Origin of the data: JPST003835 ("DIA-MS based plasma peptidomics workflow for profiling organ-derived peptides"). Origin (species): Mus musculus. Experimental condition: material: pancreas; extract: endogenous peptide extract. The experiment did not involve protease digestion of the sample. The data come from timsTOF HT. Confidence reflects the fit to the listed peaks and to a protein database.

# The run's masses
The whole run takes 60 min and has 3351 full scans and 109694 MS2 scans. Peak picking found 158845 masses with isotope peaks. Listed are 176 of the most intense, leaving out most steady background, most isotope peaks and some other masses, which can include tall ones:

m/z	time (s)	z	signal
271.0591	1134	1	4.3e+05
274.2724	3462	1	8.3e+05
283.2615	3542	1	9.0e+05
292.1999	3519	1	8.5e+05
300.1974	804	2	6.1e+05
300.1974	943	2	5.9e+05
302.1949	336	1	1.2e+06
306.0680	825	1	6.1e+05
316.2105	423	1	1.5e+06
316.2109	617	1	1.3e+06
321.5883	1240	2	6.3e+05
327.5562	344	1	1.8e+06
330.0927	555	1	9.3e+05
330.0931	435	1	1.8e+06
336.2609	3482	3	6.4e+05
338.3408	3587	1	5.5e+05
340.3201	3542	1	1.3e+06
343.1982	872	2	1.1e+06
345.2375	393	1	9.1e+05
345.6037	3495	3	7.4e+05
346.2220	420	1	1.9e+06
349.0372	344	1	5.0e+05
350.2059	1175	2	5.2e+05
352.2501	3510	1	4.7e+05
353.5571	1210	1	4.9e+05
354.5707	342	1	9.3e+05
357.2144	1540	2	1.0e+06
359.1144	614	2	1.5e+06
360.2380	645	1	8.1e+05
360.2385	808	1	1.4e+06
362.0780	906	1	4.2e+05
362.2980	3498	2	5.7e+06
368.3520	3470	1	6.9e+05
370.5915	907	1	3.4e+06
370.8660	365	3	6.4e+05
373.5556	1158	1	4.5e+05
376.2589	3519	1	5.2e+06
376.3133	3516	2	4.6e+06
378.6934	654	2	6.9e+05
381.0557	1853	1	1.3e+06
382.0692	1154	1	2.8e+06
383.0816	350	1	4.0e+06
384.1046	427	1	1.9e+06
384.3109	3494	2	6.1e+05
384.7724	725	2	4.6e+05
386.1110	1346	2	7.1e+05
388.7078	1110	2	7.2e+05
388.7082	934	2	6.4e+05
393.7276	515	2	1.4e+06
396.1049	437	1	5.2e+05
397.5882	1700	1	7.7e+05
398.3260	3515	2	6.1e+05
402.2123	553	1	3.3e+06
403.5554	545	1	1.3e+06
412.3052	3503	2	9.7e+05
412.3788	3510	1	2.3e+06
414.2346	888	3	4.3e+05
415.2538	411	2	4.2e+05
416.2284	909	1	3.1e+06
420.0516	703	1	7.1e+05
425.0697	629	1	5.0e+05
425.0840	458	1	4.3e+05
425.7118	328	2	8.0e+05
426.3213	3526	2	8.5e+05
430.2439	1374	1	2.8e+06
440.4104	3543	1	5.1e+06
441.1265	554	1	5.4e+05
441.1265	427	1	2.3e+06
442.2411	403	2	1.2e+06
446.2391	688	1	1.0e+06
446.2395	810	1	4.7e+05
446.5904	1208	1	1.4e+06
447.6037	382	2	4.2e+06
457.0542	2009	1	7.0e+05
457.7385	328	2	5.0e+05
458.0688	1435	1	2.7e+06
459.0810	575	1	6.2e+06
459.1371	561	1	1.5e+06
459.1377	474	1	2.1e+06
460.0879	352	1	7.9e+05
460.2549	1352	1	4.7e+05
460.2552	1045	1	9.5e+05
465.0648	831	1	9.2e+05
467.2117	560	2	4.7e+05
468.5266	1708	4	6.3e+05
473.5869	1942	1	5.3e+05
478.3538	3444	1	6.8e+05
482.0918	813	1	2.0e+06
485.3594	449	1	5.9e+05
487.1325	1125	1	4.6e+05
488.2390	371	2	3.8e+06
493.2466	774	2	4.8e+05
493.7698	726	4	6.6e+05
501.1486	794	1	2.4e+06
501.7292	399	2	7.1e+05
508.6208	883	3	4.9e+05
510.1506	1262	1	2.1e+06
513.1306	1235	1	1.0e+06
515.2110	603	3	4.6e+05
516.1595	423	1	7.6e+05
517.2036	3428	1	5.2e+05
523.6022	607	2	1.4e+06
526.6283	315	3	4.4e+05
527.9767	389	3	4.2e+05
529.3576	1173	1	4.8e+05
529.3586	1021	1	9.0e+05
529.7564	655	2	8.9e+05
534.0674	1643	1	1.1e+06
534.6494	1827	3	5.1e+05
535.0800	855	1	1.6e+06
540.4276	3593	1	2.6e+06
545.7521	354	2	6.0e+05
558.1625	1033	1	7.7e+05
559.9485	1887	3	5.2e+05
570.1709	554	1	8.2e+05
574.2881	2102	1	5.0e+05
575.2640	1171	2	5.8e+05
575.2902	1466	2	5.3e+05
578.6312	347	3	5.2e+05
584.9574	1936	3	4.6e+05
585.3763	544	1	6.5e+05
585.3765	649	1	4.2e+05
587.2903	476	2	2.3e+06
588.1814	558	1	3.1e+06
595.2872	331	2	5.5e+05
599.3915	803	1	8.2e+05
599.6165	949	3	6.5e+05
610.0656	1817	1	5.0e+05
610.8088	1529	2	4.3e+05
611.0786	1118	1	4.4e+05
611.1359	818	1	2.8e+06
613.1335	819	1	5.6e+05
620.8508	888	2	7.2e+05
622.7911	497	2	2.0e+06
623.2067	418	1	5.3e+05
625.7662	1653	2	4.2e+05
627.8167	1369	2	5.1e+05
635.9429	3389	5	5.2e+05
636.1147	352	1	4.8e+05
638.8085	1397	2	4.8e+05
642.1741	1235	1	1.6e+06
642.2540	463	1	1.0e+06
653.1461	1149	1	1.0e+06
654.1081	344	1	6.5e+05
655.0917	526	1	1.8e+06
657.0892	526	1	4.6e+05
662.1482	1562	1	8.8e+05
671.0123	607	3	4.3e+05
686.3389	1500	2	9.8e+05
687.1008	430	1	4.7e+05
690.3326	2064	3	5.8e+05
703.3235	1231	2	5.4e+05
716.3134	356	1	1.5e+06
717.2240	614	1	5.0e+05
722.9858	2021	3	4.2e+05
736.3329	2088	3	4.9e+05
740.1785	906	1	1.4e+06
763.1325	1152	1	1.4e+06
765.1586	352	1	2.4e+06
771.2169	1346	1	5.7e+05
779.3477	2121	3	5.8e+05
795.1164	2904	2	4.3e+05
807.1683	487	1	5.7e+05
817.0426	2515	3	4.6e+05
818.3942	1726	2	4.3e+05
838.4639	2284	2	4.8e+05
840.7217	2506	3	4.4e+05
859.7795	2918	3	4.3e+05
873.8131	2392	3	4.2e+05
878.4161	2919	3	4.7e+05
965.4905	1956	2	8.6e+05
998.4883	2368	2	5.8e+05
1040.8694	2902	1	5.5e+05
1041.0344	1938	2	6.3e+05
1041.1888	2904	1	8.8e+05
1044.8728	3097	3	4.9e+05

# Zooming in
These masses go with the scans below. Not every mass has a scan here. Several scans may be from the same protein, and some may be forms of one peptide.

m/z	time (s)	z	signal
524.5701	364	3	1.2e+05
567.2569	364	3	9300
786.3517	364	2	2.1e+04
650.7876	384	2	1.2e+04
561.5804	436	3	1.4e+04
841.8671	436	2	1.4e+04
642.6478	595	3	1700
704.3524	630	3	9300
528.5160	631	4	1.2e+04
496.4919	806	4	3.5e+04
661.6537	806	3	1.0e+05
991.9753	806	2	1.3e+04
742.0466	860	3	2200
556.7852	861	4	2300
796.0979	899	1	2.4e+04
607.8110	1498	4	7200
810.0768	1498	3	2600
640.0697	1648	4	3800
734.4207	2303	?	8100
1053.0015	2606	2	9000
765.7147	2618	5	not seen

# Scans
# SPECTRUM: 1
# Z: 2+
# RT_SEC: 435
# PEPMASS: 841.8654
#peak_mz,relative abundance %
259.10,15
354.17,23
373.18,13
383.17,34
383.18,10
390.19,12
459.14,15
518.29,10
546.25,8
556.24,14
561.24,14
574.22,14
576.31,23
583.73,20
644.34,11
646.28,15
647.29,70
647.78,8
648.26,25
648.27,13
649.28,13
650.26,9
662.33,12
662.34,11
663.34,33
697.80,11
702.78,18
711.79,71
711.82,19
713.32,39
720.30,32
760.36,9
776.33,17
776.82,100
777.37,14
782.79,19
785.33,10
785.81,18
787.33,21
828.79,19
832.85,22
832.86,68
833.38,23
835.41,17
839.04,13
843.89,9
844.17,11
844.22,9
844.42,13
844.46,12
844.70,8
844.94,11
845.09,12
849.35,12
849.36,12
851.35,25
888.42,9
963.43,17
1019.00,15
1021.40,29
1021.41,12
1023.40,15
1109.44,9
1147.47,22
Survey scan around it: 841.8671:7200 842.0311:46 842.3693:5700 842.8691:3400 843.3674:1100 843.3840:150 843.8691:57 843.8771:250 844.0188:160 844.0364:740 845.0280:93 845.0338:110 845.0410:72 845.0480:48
Peptide candidates:
1. [Gln->pyro-Glu]-QRDHEAEGDSGKEEL	99%
Labelled peaks: 711.79 = b13++; 647.29 = b12++; 832.86 = prec-H2O++; 383.17 = b3; 720.30 = b6; 1021.40 = b9; 702.78 = b13-H2O++; 963.43 = y9; 776.33 = b14++; 574.22 = b11-H2O++; 777.37 = y7; 649.28 = b5; 662.33 = y6; 849.35 = b7; 390.19 = y3; 644.34 = y6-H2O; 518.29 = y4

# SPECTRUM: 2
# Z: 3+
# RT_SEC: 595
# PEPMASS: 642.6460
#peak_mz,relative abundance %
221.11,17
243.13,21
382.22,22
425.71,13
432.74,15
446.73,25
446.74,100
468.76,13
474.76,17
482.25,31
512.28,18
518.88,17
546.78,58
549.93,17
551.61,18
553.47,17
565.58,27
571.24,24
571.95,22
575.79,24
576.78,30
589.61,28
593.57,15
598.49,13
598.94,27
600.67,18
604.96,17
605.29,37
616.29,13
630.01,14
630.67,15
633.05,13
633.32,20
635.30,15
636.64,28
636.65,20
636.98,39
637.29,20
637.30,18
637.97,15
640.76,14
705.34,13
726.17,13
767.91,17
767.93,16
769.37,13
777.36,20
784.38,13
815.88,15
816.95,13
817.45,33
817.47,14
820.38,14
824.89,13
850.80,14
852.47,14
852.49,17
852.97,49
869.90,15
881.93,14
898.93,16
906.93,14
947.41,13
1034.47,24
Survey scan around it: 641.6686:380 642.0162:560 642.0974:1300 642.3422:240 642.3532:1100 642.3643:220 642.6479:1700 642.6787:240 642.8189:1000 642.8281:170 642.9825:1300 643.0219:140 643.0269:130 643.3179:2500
Peptide candidates:
1. LLQRDHEAEGDSGKEEL	90%
Labelled peaks: 446.74 = b7++; 546.78 = b9++; 482.25 = b8++; 636.64 = prec-H2O+++; 1034.47 = y10; 382.22 = b6++; 243.13 = y2-H2O; 777.36 = y7; 906.93 = y16++; 824.89 = b15-NH3++

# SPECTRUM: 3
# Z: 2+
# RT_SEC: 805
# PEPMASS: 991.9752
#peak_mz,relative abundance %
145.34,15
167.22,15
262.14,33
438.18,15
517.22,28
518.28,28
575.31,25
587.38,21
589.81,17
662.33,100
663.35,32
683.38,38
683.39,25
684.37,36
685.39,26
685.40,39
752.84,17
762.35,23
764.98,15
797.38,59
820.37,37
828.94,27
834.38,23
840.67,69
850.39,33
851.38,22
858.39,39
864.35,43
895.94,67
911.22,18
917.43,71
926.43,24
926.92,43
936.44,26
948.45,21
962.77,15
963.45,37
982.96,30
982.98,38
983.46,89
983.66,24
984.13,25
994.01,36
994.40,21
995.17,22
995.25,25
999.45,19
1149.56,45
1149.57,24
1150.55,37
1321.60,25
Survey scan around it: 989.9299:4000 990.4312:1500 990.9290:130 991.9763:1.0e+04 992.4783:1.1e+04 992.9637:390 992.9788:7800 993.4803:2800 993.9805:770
Against scan 1, this peptide measures about 300.22 Da heavier. Recurring here: scan 1's y4 and y6. Moved by the same mass, divided by the ion's charge: that scan's b3 to 683.38 (b6 here), b7 to 1149.56 (b10 here), b9 to 1321.60 (b12 here), b12++ to 797.38 (b15++ here), b14++ to 926.43 (b17++ here).
Peptide candidates:
1. GLLQRDHEAEGDSGKEEL	99%
Labelled peaks: 662.33 = y6; 983.46 = prec-NH3++; 917.43 = b17-H2O++; 797.38 = b15++; 1149.56 = b10; 683.38 = b6; 982.98 = prec-H2O++; 963.45 = y17++; 850.39 = y15++; 518.28 = y4; 575.31 = y5; 1321.60 = b12; 926.43 = b17++; 834.38 = y8

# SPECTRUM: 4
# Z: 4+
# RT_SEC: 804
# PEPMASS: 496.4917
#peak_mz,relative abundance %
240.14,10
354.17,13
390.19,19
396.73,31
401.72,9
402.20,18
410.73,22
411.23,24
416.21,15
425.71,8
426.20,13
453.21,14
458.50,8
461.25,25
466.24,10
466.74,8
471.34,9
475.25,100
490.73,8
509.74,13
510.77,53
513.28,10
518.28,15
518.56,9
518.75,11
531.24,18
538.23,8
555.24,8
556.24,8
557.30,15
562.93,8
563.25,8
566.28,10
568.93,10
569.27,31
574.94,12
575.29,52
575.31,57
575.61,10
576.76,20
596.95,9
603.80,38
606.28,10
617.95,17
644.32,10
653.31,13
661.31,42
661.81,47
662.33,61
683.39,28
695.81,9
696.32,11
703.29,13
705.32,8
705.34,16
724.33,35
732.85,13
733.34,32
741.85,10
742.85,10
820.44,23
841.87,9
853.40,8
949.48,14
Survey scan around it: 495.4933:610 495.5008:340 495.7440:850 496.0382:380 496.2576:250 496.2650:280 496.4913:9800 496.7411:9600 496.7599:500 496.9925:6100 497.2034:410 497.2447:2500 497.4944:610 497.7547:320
The same neutral mass as scan 3, at another charge and at about the same time. Recurring here: that scan's b6, y4 and y5.
Peptide candidates:
1. GLLQRDHEAEGDSGKEEL	99%
Labelled peaks: 475.25 = b8++; 575.31 = y5; 510.77 = b9++; 575.29 = b10++; 661.81 = b12++ 13C; 661.31 = b12++; 603.80 = b11++; 724.33 = b14-H2O++; 733.34 = b14++; 683.39 = b6; 411.23 = b7++ 13C; 820.44 = b7; 410.73 = b7++; 402.20 = internal SGKE; 617.95 = b17+++; 557.30 = y5-H2O; 518.28 = y4; 949.48 = b8; 574.94 = b16+++; 696.32 = b13-NH3++; 644.32 = y6-H2O; 513.28 = internal LQRD; 566.28 = b10-H2O++; 466.24 = b8-H2O++; 695.81 = b13-H2O++; 401.72 = b7-H2O++; 841.87 = y15-NH3++; 466.74 = b8-NH3++; 538.23 = internal RDHE

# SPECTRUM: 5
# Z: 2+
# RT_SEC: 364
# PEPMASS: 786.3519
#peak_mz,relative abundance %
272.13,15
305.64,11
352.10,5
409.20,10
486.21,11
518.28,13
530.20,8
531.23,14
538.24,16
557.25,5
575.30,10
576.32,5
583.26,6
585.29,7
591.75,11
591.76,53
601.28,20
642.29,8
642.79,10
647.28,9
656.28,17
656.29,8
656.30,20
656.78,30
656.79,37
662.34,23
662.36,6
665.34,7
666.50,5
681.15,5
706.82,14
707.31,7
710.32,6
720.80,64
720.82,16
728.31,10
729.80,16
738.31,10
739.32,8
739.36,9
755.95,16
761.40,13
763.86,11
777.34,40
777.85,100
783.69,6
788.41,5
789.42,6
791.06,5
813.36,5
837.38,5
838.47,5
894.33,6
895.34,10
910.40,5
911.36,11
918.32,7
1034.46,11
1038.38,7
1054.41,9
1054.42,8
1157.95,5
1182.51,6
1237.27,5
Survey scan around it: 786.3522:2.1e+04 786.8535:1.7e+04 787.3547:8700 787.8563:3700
Compared with scan 3, the neutral mass is about 411.25 Da lighter. Recurring here: scan 3's y4, y5 and y6. Shifted by that mass, divided by the ion's charge: that scan's b6 to 272.13 (b2 here), b10 to 738.31 (b6 here), b15++ to 591.76 (b11++ here), b17++ to 720.80 (b13++ here).
Peptide candidates:
1. RDHEAEGDSGKEEL	99%
Labelled peaks: 777.85 = prec-NH3++; 720.80 = b13++; 591.76 = b11++; 777.34 = prec-H2O++; 662.34 = y6; 656.28 = b12++; 538.24 = b4; 272.13 = b2; 518.28 = y4; 1034.46 = y10; 575.30 = y5; 409.20 = b3; 738.31 = b6; 647.28 = b12-H2O++; 1054.42 = b10; 1182.51 = b11; 710.32 = a6; 583.26 = b11-NH3++

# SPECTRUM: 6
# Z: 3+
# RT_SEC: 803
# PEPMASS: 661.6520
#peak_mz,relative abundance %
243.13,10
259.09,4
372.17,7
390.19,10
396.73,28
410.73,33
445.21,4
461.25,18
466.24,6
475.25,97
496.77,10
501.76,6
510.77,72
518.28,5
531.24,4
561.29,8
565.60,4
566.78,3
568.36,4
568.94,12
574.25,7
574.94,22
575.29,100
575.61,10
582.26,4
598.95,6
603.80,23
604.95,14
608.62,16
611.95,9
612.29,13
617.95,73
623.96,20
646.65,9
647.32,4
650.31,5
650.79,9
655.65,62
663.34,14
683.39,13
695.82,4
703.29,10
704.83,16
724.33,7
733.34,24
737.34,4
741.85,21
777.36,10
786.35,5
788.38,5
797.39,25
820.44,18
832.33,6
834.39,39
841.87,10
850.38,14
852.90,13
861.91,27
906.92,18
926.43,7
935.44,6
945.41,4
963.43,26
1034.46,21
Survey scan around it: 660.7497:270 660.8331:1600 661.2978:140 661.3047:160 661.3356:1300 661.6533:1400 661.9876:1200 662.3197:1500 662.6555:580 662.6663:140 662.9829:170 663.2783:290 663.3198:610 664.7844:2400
Same neutral mass as scan 3, in a different charge state and at about the same time. The peaks in common include scan 3's b6, b15++, b17++, y4, y8 and y15++.
Peptide candidates:
1. GLLQRDHEAEGDSGKEEL	99%
Labelled peaks: 575.29 = b10++; 475.25 = b8++; 510.77 = b9++; 655.65 = prec-H2O+++; 834.39 = y8; 410.73 = b7++; 861.91 = b16++; 963.43 = y9; 797.39 = b15++; 733.34 = b14++; 603.80 = b11++; 1034.46 = y10; 906.92 = y16++; 820.44 = b7; 704.83 = b13++; 604.95 = y16+++; 850.38 = y15++; 683.39 = b6; 852.90 = b16-H2O++; 777.36 = y7; 390.19 = y3; 841.87 = y15-NH3++; 243.13 = y2-H2O; 650.79 = y12++; 926.43 = b17++; 372.17 = y3-H2O; 724.33 = b14-H2O++; 466.24 = b8-H2O++; 501.76 = b9-H2O++; 518.28 = y4; 786.35 = y14++; 788.38 = b15-H2O++; 945.41 = y9-H2O; 582.26 = y11++; 568.36 = b5; 259.09 = internal EE; 695.82 = b13-H2O++

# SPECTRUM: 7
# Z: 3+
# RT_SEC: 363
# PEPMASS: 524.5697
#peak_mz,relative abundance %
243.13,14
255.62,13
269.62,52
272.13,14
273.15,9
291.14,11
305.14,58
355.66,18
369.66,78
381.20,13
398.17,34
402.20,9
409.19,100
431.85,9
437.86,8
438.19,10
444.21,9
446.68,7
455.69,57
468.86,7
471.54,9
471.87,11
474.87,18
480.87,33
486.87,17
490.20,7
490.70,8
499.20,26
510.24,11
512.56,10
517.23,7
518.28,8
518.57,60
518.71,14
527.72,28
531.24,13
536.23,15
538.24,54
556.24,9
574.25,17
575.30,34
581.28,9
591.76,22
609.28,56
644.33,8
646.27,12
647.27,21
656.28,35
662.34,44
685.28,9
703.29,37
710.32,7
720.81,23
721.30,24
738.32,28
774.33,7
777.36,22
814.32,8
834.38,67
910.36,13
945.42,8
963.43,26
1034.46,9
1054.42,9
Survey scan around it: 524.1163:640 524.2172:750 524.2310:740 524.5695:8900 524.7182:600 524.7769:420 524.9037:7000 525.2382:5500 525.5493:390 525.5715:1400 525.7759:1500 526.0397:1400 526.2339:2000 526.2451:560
Same neutral mass as scan 5, at another charge and at about the same time. The peaks in common include scan 5's b10, b11++, b12++, b13++, y4, y5, y6 and y10.
Peptide candidates:
1. RDHEAEGDSGKEEL	99%
Labelled peaks: 409.19 = b3; 369.66 = b6++; 834.38 = y8; 518.57 = prec-H2O+++; 305.14 = b5++; 455.69 = b8++; 609.28 = b5; 538.24 = b4; 269.62 = b4++; 662.34 = y6; 656.28 = b12++; 398.17 = b7++; 575.30 = y5; 527.72 = b10++; 738.32 = b6; 963.43 = y9; 499.20 = b9++; 721.30 = b13++ 13C; 720.81 = b13++; 777.36 = y7; 591.76 = b11++; 647.27 = b12-H2O++; 272.13 = b2; 243.13 = y2-H2O; 518.71 = b10-H2O++; 910.36 = b8; 381.20 = a3; 510.24 = a4; 444.21 = internal GKEE; 1034.46 = y10; 273.15 = internal SGK; 581.28 = a5; 1054.42 = b10; 402.20 = internal SGKE; 490.70 = b9-H2O++ 13C; 644.33 = y6-H2O; 945.42 = y9-H2O; 518.28 = y4; 446.68 = b8-H2O++; 710.32 = a6; 490.20 = b9-H2O++

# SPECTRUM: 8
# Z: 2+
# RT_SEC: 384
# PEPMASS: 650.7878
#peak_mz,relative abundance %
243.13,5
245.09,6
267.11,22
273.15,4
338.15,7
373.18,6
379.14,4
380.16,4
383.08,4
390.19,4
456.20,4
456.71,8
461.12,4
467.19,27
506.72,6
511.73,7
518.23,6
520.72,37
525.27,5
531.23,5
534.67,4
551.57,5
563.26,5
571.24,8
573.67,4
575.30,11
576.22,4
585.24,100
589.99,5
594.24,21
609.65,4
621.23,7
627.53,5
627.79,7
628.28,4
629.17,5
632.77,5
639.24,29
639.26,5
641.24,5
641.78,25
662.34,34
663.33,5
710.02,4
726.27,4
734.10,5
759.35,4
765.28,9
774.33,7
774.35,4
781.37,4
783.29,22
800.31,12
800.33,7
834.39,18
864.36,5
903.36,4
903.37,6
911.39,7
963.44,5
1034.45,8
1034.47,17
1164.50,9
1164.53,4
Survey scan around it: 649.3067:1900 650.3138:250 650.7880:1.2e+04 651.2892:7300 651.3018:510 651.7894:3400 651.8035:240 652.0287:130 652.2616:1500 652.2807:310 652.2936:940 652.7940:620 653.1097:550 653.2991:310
Compared with scan 7, the neutral mass is about 271.13 Da lighter. Recurring here: that scan's y5, y6, y8, y9 and y10. Moved by the same mass: scan 7's b4 to 267.11 (b2 here), b5 to 338.15 (b3 here), b6 to 467.19 (b4 here), b8 to 639.24 (b6 here), b10 to 783.29 (b8 here).
Peptide candidates:
1. HEAEGDSGKEEL	99%
Labelled peaks: 585.24 = b11++; 520.72 = b10++; 662.34 = y6; 639.24 = b6; 467.19 = b4; 641.78 = prec-H2O++; 783.29 = b8; 267.11 = b2; 834.39 = y8; 1034.47 = y10; 575.30 = y5; 765.28 = b8-H2O; 911.39 = b9; 621.23 = b6-H2O; 338.15 = b3; 243.13 = y2-H2O; 963.44 = y9; 759.35 = y7-H2O; 390.19 = y3; 726.27 = b7; 456.20 = b9++

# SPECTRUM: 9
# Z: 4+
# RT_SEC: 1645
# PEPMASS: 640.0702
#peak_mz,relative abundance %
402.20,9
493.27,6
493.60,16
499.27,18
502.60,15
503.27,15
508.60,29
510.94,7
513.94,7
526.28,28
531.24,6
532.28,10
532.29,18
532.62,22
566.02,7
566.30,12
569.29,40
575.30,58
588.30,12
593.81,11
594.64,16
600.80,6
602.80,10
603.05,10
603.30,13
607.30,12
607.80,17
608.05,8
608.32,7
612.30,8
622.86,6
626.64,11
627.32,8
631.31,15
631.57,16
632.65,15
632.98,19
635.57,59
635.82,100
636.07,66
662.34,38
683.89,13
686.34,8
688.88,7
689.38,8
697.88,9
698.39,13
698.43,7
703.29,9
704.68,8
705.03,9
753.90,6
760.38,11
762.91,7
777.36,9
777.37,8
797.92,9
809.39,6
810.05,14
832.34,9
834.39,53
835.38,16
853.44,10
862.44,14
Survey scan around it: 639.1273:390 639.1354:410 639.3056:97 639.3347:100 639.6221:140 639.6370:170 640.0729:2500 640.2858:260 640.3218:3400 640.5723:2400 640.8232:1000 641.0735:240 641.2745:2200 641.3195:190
Relative to scan 4, this peptide measures about 574.31 Da heavier. The peaks in common include that scan's y5. Moved by the same mass, divided by the ion's charge: that scan's b7++ to 697.88 (b12++ here), b9++ to 797.92 (b14++ here), b10++ to 862.44 (b15++ here), b17+++ to 809.39 (b22+++ here).
Peptide candidates:
1. EGFLKGLLQRDHEAEGDSGKEEL	90%
Labelled peaks: 635.82 = prec-NH3++++; 636.07 = prec-NH3++++ 13C; 635.57 = prec-H2O++++; 575.30 = y5; 834.39 = y8; 662.34 = y6; 508.60 = b13+++; 632.98 = b17+++ 13C; 607.80 = y22++++; 632.65 = b17+++; 862.44 = b15++; 532.28 = b14+++; 853.44 = b15-H2O++; 797.92 = b14++; 697.88 = b12++; 777.36 = y7; 402.20 = internal SGKE; 689.38 = b12-NH3++; 688.88 = b12-H2O++; 809.39 = b22+++

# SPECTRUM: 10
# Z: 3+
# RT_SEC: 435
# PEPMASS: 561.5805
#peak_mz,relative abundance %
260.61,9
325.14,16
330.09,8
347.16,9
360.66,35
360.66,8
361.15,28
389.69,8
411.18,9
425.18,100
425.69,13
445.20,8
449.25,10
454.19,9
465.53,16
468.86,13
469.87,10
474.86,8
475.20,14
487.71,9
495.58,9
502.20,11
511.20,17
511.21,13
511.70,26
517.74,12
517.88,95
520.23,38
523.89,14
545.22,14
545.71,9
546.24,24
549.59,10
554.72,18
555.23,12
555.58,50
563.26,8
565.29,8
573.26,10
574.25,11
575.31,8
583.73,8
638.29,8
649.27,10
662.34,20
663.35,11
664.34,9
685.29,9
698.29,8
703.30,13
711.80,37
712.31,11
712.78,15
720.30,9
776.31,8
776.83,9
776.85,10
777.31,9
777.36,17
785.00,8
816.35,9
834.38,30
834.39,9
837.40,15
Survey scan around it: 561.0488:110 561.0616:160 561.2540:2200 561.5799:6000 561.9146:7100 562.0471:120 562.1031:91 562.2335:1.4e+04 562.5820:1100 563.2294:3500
The same neutral mass as scan 1, at another charge and at about the same time. Recurring here: that scan's b5, b6, b13++, b14++, y6 and y7.
Peptide candidates:
1. [Gln->pyro-Glu]-QRDHEAEGDSGKEEL	99%
Labelled peaks: 425.18 = b7++; 555.58 = prec-H2O+++; 520.23 = b4; 711.80 = b13++; 360.66 = b6++; 834.38 = y8; 662.34 = y6; 554.72 = b10++; 777.36 = y7; 511.20 = b9++; 325.14 = b5++; 703.30 = b13-NH3++; 517.74 = y10++; 502.20 = b9-H2O++; 649.27 = b5; 573.26 = y11-H2O++; 545.71 = b10-H2O++; 260.61 = b4++; 720.30 = b6; 776.31 = b14++; 575.31 = y5

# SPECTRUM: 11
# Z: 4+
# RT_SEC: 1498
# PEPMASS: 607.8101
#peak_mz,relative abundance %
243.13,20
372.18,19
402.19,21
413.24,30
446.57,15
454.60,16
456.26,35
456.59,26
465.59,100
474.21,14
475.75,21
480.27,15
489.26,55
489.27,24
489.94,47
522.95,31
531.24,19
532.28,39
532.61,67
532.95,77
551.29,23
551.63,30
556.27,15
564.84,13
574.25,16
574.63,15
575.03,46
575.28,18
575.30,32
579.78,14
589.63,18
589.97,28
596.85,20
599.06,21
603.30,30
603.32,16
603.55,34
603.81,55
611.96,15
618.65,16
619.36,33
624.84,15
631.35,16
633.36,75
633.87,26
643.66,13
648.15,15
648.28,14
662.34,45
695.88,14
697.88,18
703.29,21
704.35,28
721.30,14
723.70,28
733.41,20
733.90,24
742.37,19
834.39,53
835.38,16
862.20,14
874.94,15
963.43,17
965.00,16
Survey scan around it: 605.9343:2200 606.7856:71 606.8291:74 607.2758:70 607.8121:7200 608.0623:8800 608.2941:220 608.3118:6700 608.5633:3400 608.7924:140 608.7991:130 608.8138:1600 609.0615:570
Against scan 9, the neutral mass is about 129.04 Da lighter. Recurring here: that scan's y5, y6 and y8. Shifted by that mass, divided by the ion's charge: that scan's b12++ to 633.36 (b11++ here), b13+++ to 465.59 (b12+++ here), b14++ to 733.41 (b13++ here), b14+++ to 489.27 (b13+++ here), b17+++ to 589.63 (b16+++ here).
Peptide candidates:
1. GFLKGLLQRDHEAEGDSGKEEL	90%
Labelled peaks: 465.59 = b12+++; 532.95 = b14+++ 13C2; 633.36 = b11++; 532.61 = b14+++ 13C; 603.81 = prec-NH3++++ 13C; 834.39 = y8; 662.34 = y6; 532.28 = b14+++; 603.55 = prec-NH3++++; 575.30 = y5; 603.30 = prec-H2O++++; 704.35 = y19+++; 589.97 = b16+++ 13C; 489.27 = b13+++; 551.29 = b15+++; 733.41 = b13++; 243.13 = y2-H2O; 372.18 = y3-H2O; 589.63 = b16+++; 697.88 = b12++; 963.43 = y9; 618.65 = b17+++; 624.84 = b11-NH3++; 874.94 = b16-H2O++; 564.84 = b10++

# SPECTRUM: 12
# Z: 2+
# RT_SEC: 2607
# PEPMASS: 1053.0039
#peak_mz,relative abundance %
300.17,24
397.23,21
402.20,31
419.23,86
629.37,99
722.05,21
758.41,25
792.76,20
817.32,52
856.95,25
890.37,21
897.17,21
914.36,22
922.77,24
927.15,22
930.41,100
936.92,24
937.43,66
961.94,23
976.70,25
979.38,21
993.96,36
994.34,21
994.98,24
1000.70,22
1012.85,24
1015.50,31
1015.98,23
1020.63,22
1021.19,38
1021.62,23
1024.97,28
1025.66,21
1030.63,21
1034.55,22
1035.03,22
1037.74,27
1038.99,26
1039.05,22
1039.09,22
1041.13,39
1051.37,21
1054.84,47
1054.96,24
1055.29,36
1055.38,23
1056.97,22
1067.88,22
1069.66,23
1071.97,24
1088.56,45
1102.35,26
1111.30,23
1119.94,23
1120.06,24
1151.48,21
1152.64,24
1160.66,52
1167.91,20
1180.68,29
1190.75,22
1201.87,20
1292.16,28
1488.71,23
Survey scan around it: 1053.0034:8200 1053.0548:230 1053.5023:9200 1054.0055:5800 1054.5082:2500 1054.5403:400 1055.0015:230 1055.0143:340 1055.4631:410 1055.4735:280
Peptide candidates:
1. DVEEATDGLSTTQEPIWLT	90%
Labelled peaks: 930.41 = b9; 629.37 = y5; 419.23 = y3; 817.32 = b8; 1088.56 = y9; 758.41 = y6; 397.23 = internal PIW

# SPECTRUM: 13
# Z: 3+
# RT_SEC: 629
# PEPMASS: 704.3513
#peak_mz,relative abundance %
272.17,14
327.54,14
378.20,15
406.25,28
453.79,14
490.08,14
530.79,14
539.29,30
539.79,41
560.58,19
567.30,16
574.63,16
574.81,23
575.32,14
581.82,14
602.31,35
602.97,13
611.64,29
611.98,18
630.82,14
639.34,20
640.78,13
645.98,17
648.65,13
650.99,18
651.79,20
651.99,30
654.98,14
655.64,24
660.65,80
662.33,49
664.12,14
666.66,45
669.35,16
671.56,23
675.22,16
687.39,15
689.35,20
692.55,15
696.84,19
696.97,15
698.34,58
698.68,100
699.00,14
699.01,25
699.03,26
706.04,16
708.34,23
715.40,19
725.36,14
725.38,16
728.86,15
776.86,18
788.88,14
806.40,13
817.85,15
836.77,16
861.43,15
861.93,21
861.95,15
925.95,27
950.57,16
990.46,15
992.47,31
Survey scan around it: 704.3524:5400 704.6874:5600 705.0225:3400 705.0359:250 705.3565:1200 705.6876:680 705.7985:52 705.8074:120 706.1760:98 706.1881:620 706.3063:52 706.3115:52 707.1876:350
Compared with scan 4, the neutral mass is about 128.09 Da heavier. Shifted by that mass, divided by the ion's charge: scan 4's b8++ to 539.29 (b9++ here), b9++ to 574.81 (b10++ here), b10++ to 639.34 (b11++ here), b12++ to 725.36 (b13++ here).
Peptide candidates:
1. KGLLQRDHEAEGDSGKEEL	90%
Labelled peaks: 698.68 = prec-NH3+++; 698.34 = prec-H2O+++; 662.33 = y6; 539.29 = b9++; 406.25 = b7++; 925.95 = b17++; 574.81 = b10++; 861.93 = b16++ 13C; 639.34 = b11++; 861.43 = b16++; 990.46 = b18++; 788.88 = b15-NH3++; 630.82 = b11-NH3++; 725.36 = b13++

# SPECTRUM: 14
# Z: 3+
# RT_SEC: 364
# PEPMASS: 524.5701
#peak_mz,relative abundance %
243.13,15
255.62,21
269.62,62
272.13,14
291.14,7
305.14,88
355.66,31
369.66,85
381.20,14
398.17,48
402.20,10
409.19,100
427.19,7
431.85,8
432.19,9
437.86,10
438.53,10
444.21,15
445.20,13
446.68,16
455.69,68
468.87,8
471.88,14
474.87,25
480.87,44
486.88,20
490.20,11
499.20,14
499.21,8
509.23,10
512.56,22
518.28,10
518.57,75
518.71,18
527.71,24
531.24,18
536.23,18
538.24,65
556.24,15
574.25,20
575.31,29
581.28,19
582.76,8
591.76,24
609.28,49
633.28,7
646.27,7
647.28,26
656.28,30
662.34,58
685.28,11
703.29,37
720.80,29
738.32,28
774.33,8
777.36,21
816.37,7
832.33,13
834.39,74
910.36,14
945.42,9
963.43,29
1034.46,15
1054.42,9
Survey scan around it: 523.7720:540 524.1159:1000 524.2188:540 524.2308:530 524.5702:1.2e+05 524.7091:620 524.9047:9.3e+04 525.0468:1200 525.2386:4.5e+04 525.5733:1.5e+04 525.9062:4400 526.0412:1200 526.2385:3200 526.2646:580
The same neutral mass as scan 5, at another charge and at about the same time. The peaks in common include scan 5's b10, b11++, b12++, b13++, y4, y5, y6 and y10.
Peptide candidates:
1. RDHEAEGDSGKEEL	99%
Labelled peaks: 409.19 = b3; 305.14 = b5++; 369.66 = b6++; 518.57 = prec-H2O+++; 834.39 = y8; 455.69 = b8++; 538.24 = b4; 269.62 = b4++; 662.34 = y6; 609.28 = b5; 398.17 = b7++; 656.28 = b12++; 575.31 = y5; 963.43 = y9; 720.80 = b13++; 738.32 = b6; 647.28 = b12-H2O++; 527.71 = b10++; 591.76 = b11++; 777.36 = y7; 581.28 = a5; 518.71 = b10-H2O++; 446.68 = b8-H2O++; 1034.46 = y10; 444.21 = internal GKEE; 243.13 = y2-H2O; 910.36 = b8; 381.20 = a3; 272.13 = b2; 499.20 = b9++; 490.20 = b9-H2O++; 518.28 = y4; 402.20 = internal SGKE; 1054.42 = b10; 945.42 = y9-H2O; 582.76 = b11-H2O++; 816.37 = y8-H2O

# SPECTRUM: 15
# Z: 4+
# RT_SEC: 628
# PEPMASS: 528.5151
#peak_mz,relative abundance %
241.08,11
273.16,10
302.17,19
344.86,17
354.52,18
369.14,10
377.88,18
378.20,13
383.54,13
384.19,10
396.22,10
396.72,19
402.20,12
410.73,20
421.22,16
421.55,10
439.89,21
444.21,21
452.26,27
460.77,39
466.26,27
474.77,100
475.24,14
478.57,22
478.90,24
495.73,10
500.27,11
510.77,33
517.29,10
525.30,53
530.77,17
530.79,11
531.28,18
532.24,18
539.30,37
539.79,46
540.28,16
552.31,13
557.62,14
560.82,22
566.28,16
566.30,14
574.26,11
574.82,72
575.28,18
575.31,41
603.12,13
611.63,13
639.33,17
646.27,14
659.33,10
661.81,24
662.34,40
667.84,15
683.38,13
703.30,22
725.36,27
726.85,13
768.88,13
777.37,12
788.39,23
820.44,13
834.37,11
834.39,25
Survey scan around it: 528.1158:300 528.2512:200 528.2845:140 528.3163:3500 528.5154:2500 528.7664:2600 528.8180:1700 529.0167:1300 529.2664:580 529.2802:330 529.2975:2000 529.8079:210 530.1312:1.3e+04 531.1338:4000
Same neutral mass as scan 13, in a different charge state and at about the same time. Shared peaks include that scan's b9++, b10++, b11++, b13++ and y6.
Peptide candidates:
1. KGLLQRDHEAEGDSGKEEL	90%
Labelled peaks: 474.77 = b8++; 574.82 = b10++; 539.79 = b9++ 13C; 575.31 = y5; 662.34 = y6; 539.30 = b9++; 725.36 = b13++; 466.26 = b8-NH3++; 834.39 = y8; 788.39 = b15-H2O++; 444.21 = internal GKEE; 531.28 = b9-NH3++ 13C; 530.77 = b9-NH3++; 639.33 = b11++; 667.84 = b12++; 566.30 = b10-NH3++; 383.54 = b10+++; 768.88 = b14++; 777.37 = y7; 500.27 = y4-H2O; 659.33 = b12-NH3++; 273.16 = internal SGK

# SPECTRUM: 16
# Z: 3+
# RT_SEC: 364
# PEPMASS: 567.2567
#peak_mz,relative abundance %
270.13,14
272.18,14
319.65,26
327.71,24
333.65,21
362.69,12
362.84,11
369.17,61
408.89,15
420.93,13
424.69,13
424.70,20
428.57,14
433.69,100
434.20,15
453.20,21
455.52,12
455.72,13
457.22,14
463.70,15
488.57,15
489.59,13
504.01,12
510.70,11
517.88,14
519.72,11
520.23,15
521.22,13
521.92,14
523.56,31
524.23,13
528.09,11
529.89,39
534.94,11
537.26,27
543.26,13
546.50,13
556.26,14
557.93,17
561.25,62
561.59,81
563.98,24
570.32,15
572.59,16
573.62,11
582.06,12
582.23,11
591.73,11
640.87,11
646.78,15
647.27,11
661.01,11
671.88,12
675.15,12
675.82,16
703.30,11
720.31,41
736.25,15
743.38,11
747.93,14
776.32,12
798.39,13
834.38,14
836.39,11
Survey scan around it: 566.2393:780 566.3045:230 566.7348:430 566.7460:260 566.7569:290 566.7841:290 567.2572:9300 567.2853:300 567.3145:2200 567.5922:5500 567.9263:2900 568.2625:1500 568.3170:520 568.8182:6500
Against scan 10, the neutral mass is about 17.03 Da heavier. The peaks in common include scan 10's y8. Moved by the same mass, divided by the ion's charge: scan 10's b4 to 537.26, b5++ to 333.65, b6++ to 369.17, b7++ to 433.69, b9++ to 519.72.
Peptide candidates:
1. QRDHEAEGDSGKEEL	99%
Labelled peaks: 433.69 = b7++; 561.25 = prec-H2O+++; 369.17 = b6++; 720.31 = b13++; 537.26 = b4; 453.20 = b8-H2O++; 333.65 = b5++; 646.78 = b12-H2O++; 834.38 = y8; 424.69 = b7-H2O++; 776.32 = b14-NH3++; 647.27 = b12-NH3++; 510.70 = b9-H2O++; 519.72 = b9++

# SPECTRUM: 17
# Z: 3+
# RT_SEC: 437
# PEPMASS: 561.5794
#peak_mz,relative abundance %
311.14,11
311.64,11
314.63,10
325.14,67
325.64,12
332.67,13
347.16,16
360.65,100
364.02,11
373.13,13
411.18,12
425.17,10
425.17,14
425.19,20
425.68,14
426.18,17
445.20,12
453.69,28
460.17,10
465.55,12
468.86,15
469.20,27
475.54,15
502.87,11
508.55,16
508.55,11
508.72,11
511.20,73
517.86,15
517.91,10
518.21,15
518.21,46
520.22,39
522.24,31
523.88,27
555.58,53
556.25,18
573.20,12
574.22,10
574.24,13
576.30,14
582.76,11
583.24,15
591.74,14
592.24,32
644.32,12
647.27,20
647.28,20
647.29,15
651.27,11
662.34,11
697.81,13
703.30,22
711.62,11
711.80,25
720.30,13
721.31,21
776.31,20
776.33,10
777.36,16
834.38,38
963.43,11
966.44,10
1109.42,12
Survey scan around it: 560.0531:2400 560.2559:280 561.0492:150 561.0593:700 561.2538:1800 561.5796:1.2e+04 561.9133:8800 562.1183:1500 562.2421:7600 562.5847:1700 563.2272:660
The same neutral mass as scan 1, in a different charge state and at about the same time. Shared peaks include scan 1's b6, b12++, b13++, b14++, y6, y7 and y9.
Peptide candidates:
1. [Gln->pyro-Glu]-QRDHEAEGDSGKEEL	99%
Labelled peaks: 360.65 = b6++; 511.20 = b9++; 325.14 = b5++; 555.58 = prec-H2O+++; 520.22 = b4; 834.38 = y8; 453.69 = b8++; 711.80 = b13++; 703.30 = b13-NH3++; 776.31 = b14++; 647.28 = b12++; 777.36 = y7; 583.24 = b11++; 425.17 = b7++; 720.30 = b6; 373.13 = internal AEGD; 644.32 = y6-H2O; 963.43 = y9; 508.72 = y10-H2O++; 662.34 = y6; 574.22 = b11-H2O++

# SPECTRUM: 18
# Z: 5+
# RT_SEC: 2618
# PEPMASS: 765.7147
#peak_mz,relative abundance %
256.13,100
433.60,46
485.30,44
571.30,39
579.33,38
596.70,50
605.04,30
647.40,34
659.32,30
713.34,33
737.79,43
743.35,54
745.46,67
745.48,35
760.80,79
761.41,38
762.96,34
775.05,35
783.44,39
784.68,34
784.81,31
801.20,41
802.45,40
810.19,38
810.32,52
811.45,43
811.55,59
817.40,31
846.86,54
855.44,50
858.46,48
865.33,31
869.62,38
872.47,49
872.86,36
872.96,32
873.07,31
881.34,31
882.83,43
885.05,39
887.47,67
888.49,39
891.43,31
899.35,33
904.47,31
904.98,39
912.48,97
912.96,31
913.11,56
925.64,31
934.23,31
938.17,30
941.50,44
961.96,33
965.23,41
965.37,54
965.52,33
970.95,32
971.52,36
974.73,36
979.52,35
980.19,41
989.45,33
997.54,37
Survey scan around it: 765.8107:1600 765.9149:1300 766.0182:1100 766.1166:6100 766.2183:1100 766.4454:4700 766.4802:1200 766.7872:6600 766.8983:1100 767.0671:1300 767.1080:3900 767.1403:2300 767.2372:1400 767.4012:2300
Peptide candidates: no reliable match

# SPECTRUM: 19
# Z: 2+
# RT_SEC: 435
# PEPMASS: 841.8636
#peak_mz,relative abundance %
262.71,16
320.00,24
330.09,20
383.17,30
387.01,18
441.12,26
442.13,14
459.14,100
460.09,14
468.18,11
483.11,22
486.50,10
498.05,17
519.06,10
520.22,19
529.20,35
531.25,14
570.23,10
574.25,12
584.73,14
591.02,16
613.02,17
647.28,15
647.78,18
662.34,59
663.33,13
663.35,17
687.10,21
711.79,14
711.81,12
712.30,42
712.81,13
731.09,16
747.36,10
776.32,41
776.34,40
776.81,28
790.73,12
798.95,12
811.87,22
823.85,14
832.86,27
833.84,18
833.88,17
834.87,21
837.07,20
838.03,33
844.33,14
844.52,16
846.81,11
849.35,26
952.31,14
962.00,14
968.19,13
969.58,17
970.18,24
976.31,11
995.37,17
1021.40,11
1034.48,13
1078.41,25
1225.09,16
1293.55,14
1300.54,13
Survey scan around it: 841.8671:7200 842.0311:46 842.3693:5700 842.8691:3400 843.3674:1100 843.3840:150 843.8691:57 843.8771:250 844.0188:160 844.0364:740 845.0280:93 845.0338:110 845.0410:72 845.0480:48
The same precursor as scan 1 and at about the same time. Shared peaks include scan 1's b3, b7, b9, b12++, b13++, b14++ and y6.
Peptide candidates:
1. [Gln->pyro-Glu]-QRDHEAEGDSGKEEL	99%
Labelled peaks: 662.34 = y6; 776.32 = b14++; 383.17 = b3; 832.86 = prec-H2O++; 849.35 = b7; 520.22 = b4; 647.78 = b12++ 13C; 647.28 = b12++; 711.79 = b13++; 1293.55 = b12; 1034.48 = y10; 1300.54 = y12; 1021.40 = b9

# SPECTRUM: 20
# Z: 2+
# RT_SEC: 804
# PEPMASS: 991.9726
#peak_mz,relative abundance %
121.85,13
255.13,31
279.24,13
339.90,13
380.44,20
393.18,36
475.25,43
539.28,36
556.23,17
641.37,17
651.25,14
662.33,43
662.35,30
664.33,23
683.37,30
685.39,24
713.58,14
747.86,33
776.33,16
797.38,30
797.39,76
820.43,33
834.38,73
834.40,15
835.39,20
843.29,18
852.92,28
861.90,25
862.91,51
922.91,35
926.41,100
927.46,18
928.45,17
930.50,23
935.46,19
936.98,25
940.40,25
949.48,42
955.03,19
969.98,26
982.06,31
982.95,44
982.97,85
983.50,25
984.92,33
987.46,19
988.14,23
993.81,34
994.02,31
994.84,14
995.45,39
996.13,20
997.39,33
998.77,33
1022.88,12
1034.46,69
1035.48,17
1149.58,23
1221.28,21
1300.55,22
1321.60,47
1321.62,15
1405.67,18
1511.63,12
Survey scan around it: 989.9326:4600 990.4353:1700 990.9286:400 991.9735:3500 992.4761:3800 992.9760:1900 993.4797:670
The same neutral mass as scan 6, at another charge and at about the same time. Recurring here: scan 6's b6, b7, b15++, b16++, b17++, y8 and y10.
Peptide candidates:
1. GLLQRDHEAEGDSGKEEL	90%
Labelled peaks: 926.41 = b17++; 982.97 = prec-H2O++; 797.39 = b15++; 834.38 = y8; 1034.46 = y10; 662.33 = y6; 949.48 = b8; 820.43 = b7; 683.37 = b6; 861.90 = b16++; 1149.58 = b10; 1300.55 = y12; 1321.62 = b12

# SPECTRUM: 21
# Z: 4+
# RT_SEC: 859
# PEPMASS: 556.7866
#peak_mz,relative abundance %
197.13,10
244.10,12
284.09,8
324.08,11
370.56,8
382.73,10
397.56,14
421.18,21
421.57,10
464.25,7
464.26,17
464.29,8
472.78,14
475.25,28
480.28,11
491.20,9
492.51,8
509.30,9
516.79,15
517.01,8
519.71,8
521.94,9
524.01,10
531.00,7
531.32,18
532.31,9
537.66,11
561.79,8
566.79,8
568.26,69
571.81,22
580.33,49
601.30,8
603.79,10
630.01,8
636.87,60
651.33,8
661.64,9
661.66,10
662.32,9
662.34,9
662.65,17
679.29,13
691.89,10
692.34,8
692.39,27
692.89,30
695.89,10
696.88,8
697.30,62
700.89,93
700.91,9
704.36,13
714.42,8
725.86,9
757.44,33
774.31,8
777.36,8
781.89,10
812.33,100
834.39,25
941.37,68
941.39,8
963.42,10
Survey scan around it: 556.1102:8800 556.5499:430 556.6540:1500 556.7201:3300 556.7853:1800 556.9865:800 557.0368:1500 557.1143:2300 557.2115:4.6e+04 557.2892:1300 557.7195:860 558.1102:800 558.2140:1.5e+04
Compared with scan 13, the neutral mass is about 113.09 Da heavier. Shared peaks include scan 13's y6. Moved by the same mass, divided by the ion's charge: that scan's b11++ to 695.89 (b12++ here), b13++ to 781.89 (b14++ here).
Peptide candidates:
1. LKGLLQRDHEAEGDSGKEEL	90%
Labelled peaks: 834.39 = y8; 531.32 = b9++; 397.56 = b10+++; 704.36 = y19+++; 661.66 = y18+++; 963.42 = y9; 695.89 = b12++; 781.89 = b14++; 662.34 = y6; 777.36 = y7; 464.25 = b12+++

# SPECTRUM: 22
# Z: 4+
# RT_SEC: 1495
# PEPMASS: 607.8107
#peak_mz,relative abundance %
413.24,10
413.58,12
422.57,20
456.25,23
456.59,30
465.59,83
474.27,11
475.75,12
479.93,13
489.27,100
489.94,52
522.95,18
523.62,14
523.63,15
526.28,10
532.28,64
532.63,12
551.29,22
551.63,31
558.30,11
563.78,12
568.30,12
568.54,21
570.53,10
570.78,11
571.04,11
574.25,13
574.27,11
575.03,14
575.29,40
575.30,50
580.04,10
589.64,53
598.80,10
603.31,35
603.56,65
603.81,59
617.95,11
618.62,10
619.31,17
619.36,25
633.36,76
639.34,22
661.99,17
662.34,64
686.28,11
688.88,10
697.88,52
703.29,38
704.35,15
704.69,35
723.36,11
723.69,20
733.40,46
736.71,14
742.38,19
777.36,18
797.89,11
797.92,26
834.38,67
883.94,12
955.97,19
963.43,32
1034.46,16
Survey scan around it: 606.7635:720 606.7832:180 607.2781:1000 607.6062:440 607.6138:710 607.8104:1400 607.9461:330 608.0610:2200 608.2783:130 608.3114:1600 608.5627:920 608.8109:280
Same precursor as scan 11 and at about the same time. The peaks in common include that scan's b14+++, b15+++, b16+++, y5, y6, y8, y9 and y19+++.
Peptide candidates:
1. GFLKGLLQRDHEAEGDSGKEEL	90%
Labelled peaks: 489.27 = b13+++; 465.59 = b12+++; 633.36 = b11++; 834.38 = y8; 603.56 = prec-NH3++++; 662.34 = y6; 532.28 = b14+++; 603.81 = prec-NH3++++ 13C; 589.64 = b16+++; 697.88 = b12++; 575.30 = y5; 733.40 = b13++; 704.69 = y19+++ 13C; 603.31 = prec-H2O++++; 963.43 = y9; 551.63 = b15+++ 13C; 797.92 = b14++; 551.29 = b15+++; 723.69 = b20+++ 13C; 422.57 = b11+++; 955.97 = b18++; 777.36 = y7; 1034.46 = y10; 704.35 = y19+++; 883.94 = b16++; 723.36 = b20+++; 688.88 = b12-H2O++

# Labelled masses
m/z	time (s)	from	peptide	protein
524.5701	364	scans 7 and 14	RDHEAEGDSGKEEL	Erp27
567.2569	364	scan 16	QRDHEAEGDSGKEEL	Erp27
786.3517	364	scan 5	RDHEAEGDSGKEEL	Erp27
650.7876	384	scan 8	HEAEGDSGKEEL	Erp27
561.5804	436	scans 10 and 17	[Gln->pyro-Glu]-QRDHEAEGDSGKEEL	Erp27
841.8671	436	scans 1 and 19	[Gln->pyro-Glu]-QRDHEAEGDSGKEEL	Erp27
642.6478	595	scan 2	LLQRDHEAEGDSGKEEL	Erp27
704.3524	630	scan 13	KGLLQRDHEAEGDSGKEEL	Erp27
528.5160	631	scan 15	KGLLQRDHEAEGDSGKEEL	Erp27
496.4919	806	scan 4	GLLQRDHEAEGDSGKEEL	Erp27
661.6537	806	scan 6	GLLQRDHEAEGDSGKEEL	Erp27
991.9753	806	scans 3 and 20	GLLQRDHEAEGDSGKEEL	Erp27
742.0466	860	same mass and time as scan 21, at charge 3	LKGLLQRDHEAEGDSGKEEL	Erp27
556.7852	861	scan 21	LKGLLQRDHEAEGDSGKEEL	Erp27
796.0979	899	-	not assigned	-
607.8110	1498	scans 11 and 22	GFLKGLLQRDHEAEGDSGKEEL	Erp27
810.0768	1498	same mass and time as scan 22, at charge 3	GFLKGLLQRDHEAEGDSGKEEL	Erp27
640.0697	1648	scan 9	EGFLKGLLQRDHEAEGDSGKEEL	Erp27
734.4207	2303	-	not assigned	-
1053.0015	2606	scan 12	DVEEATDGLSTTQEPIWLT	Erp27
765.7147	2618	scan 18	not assigned	-

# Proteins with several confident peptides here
- Scans 1, 2, 3, 4, 5, 6, 7, 8, 9, 10, 11, 12, 13, 14, 15, 16, 17, 19, 20, 21 and 22: 10 peptides of Endoplasmic reticulum resident protein 27 (Erp27, Q9D8U3). These scans cover residues 26-44 and 250-272 of its 272 residues.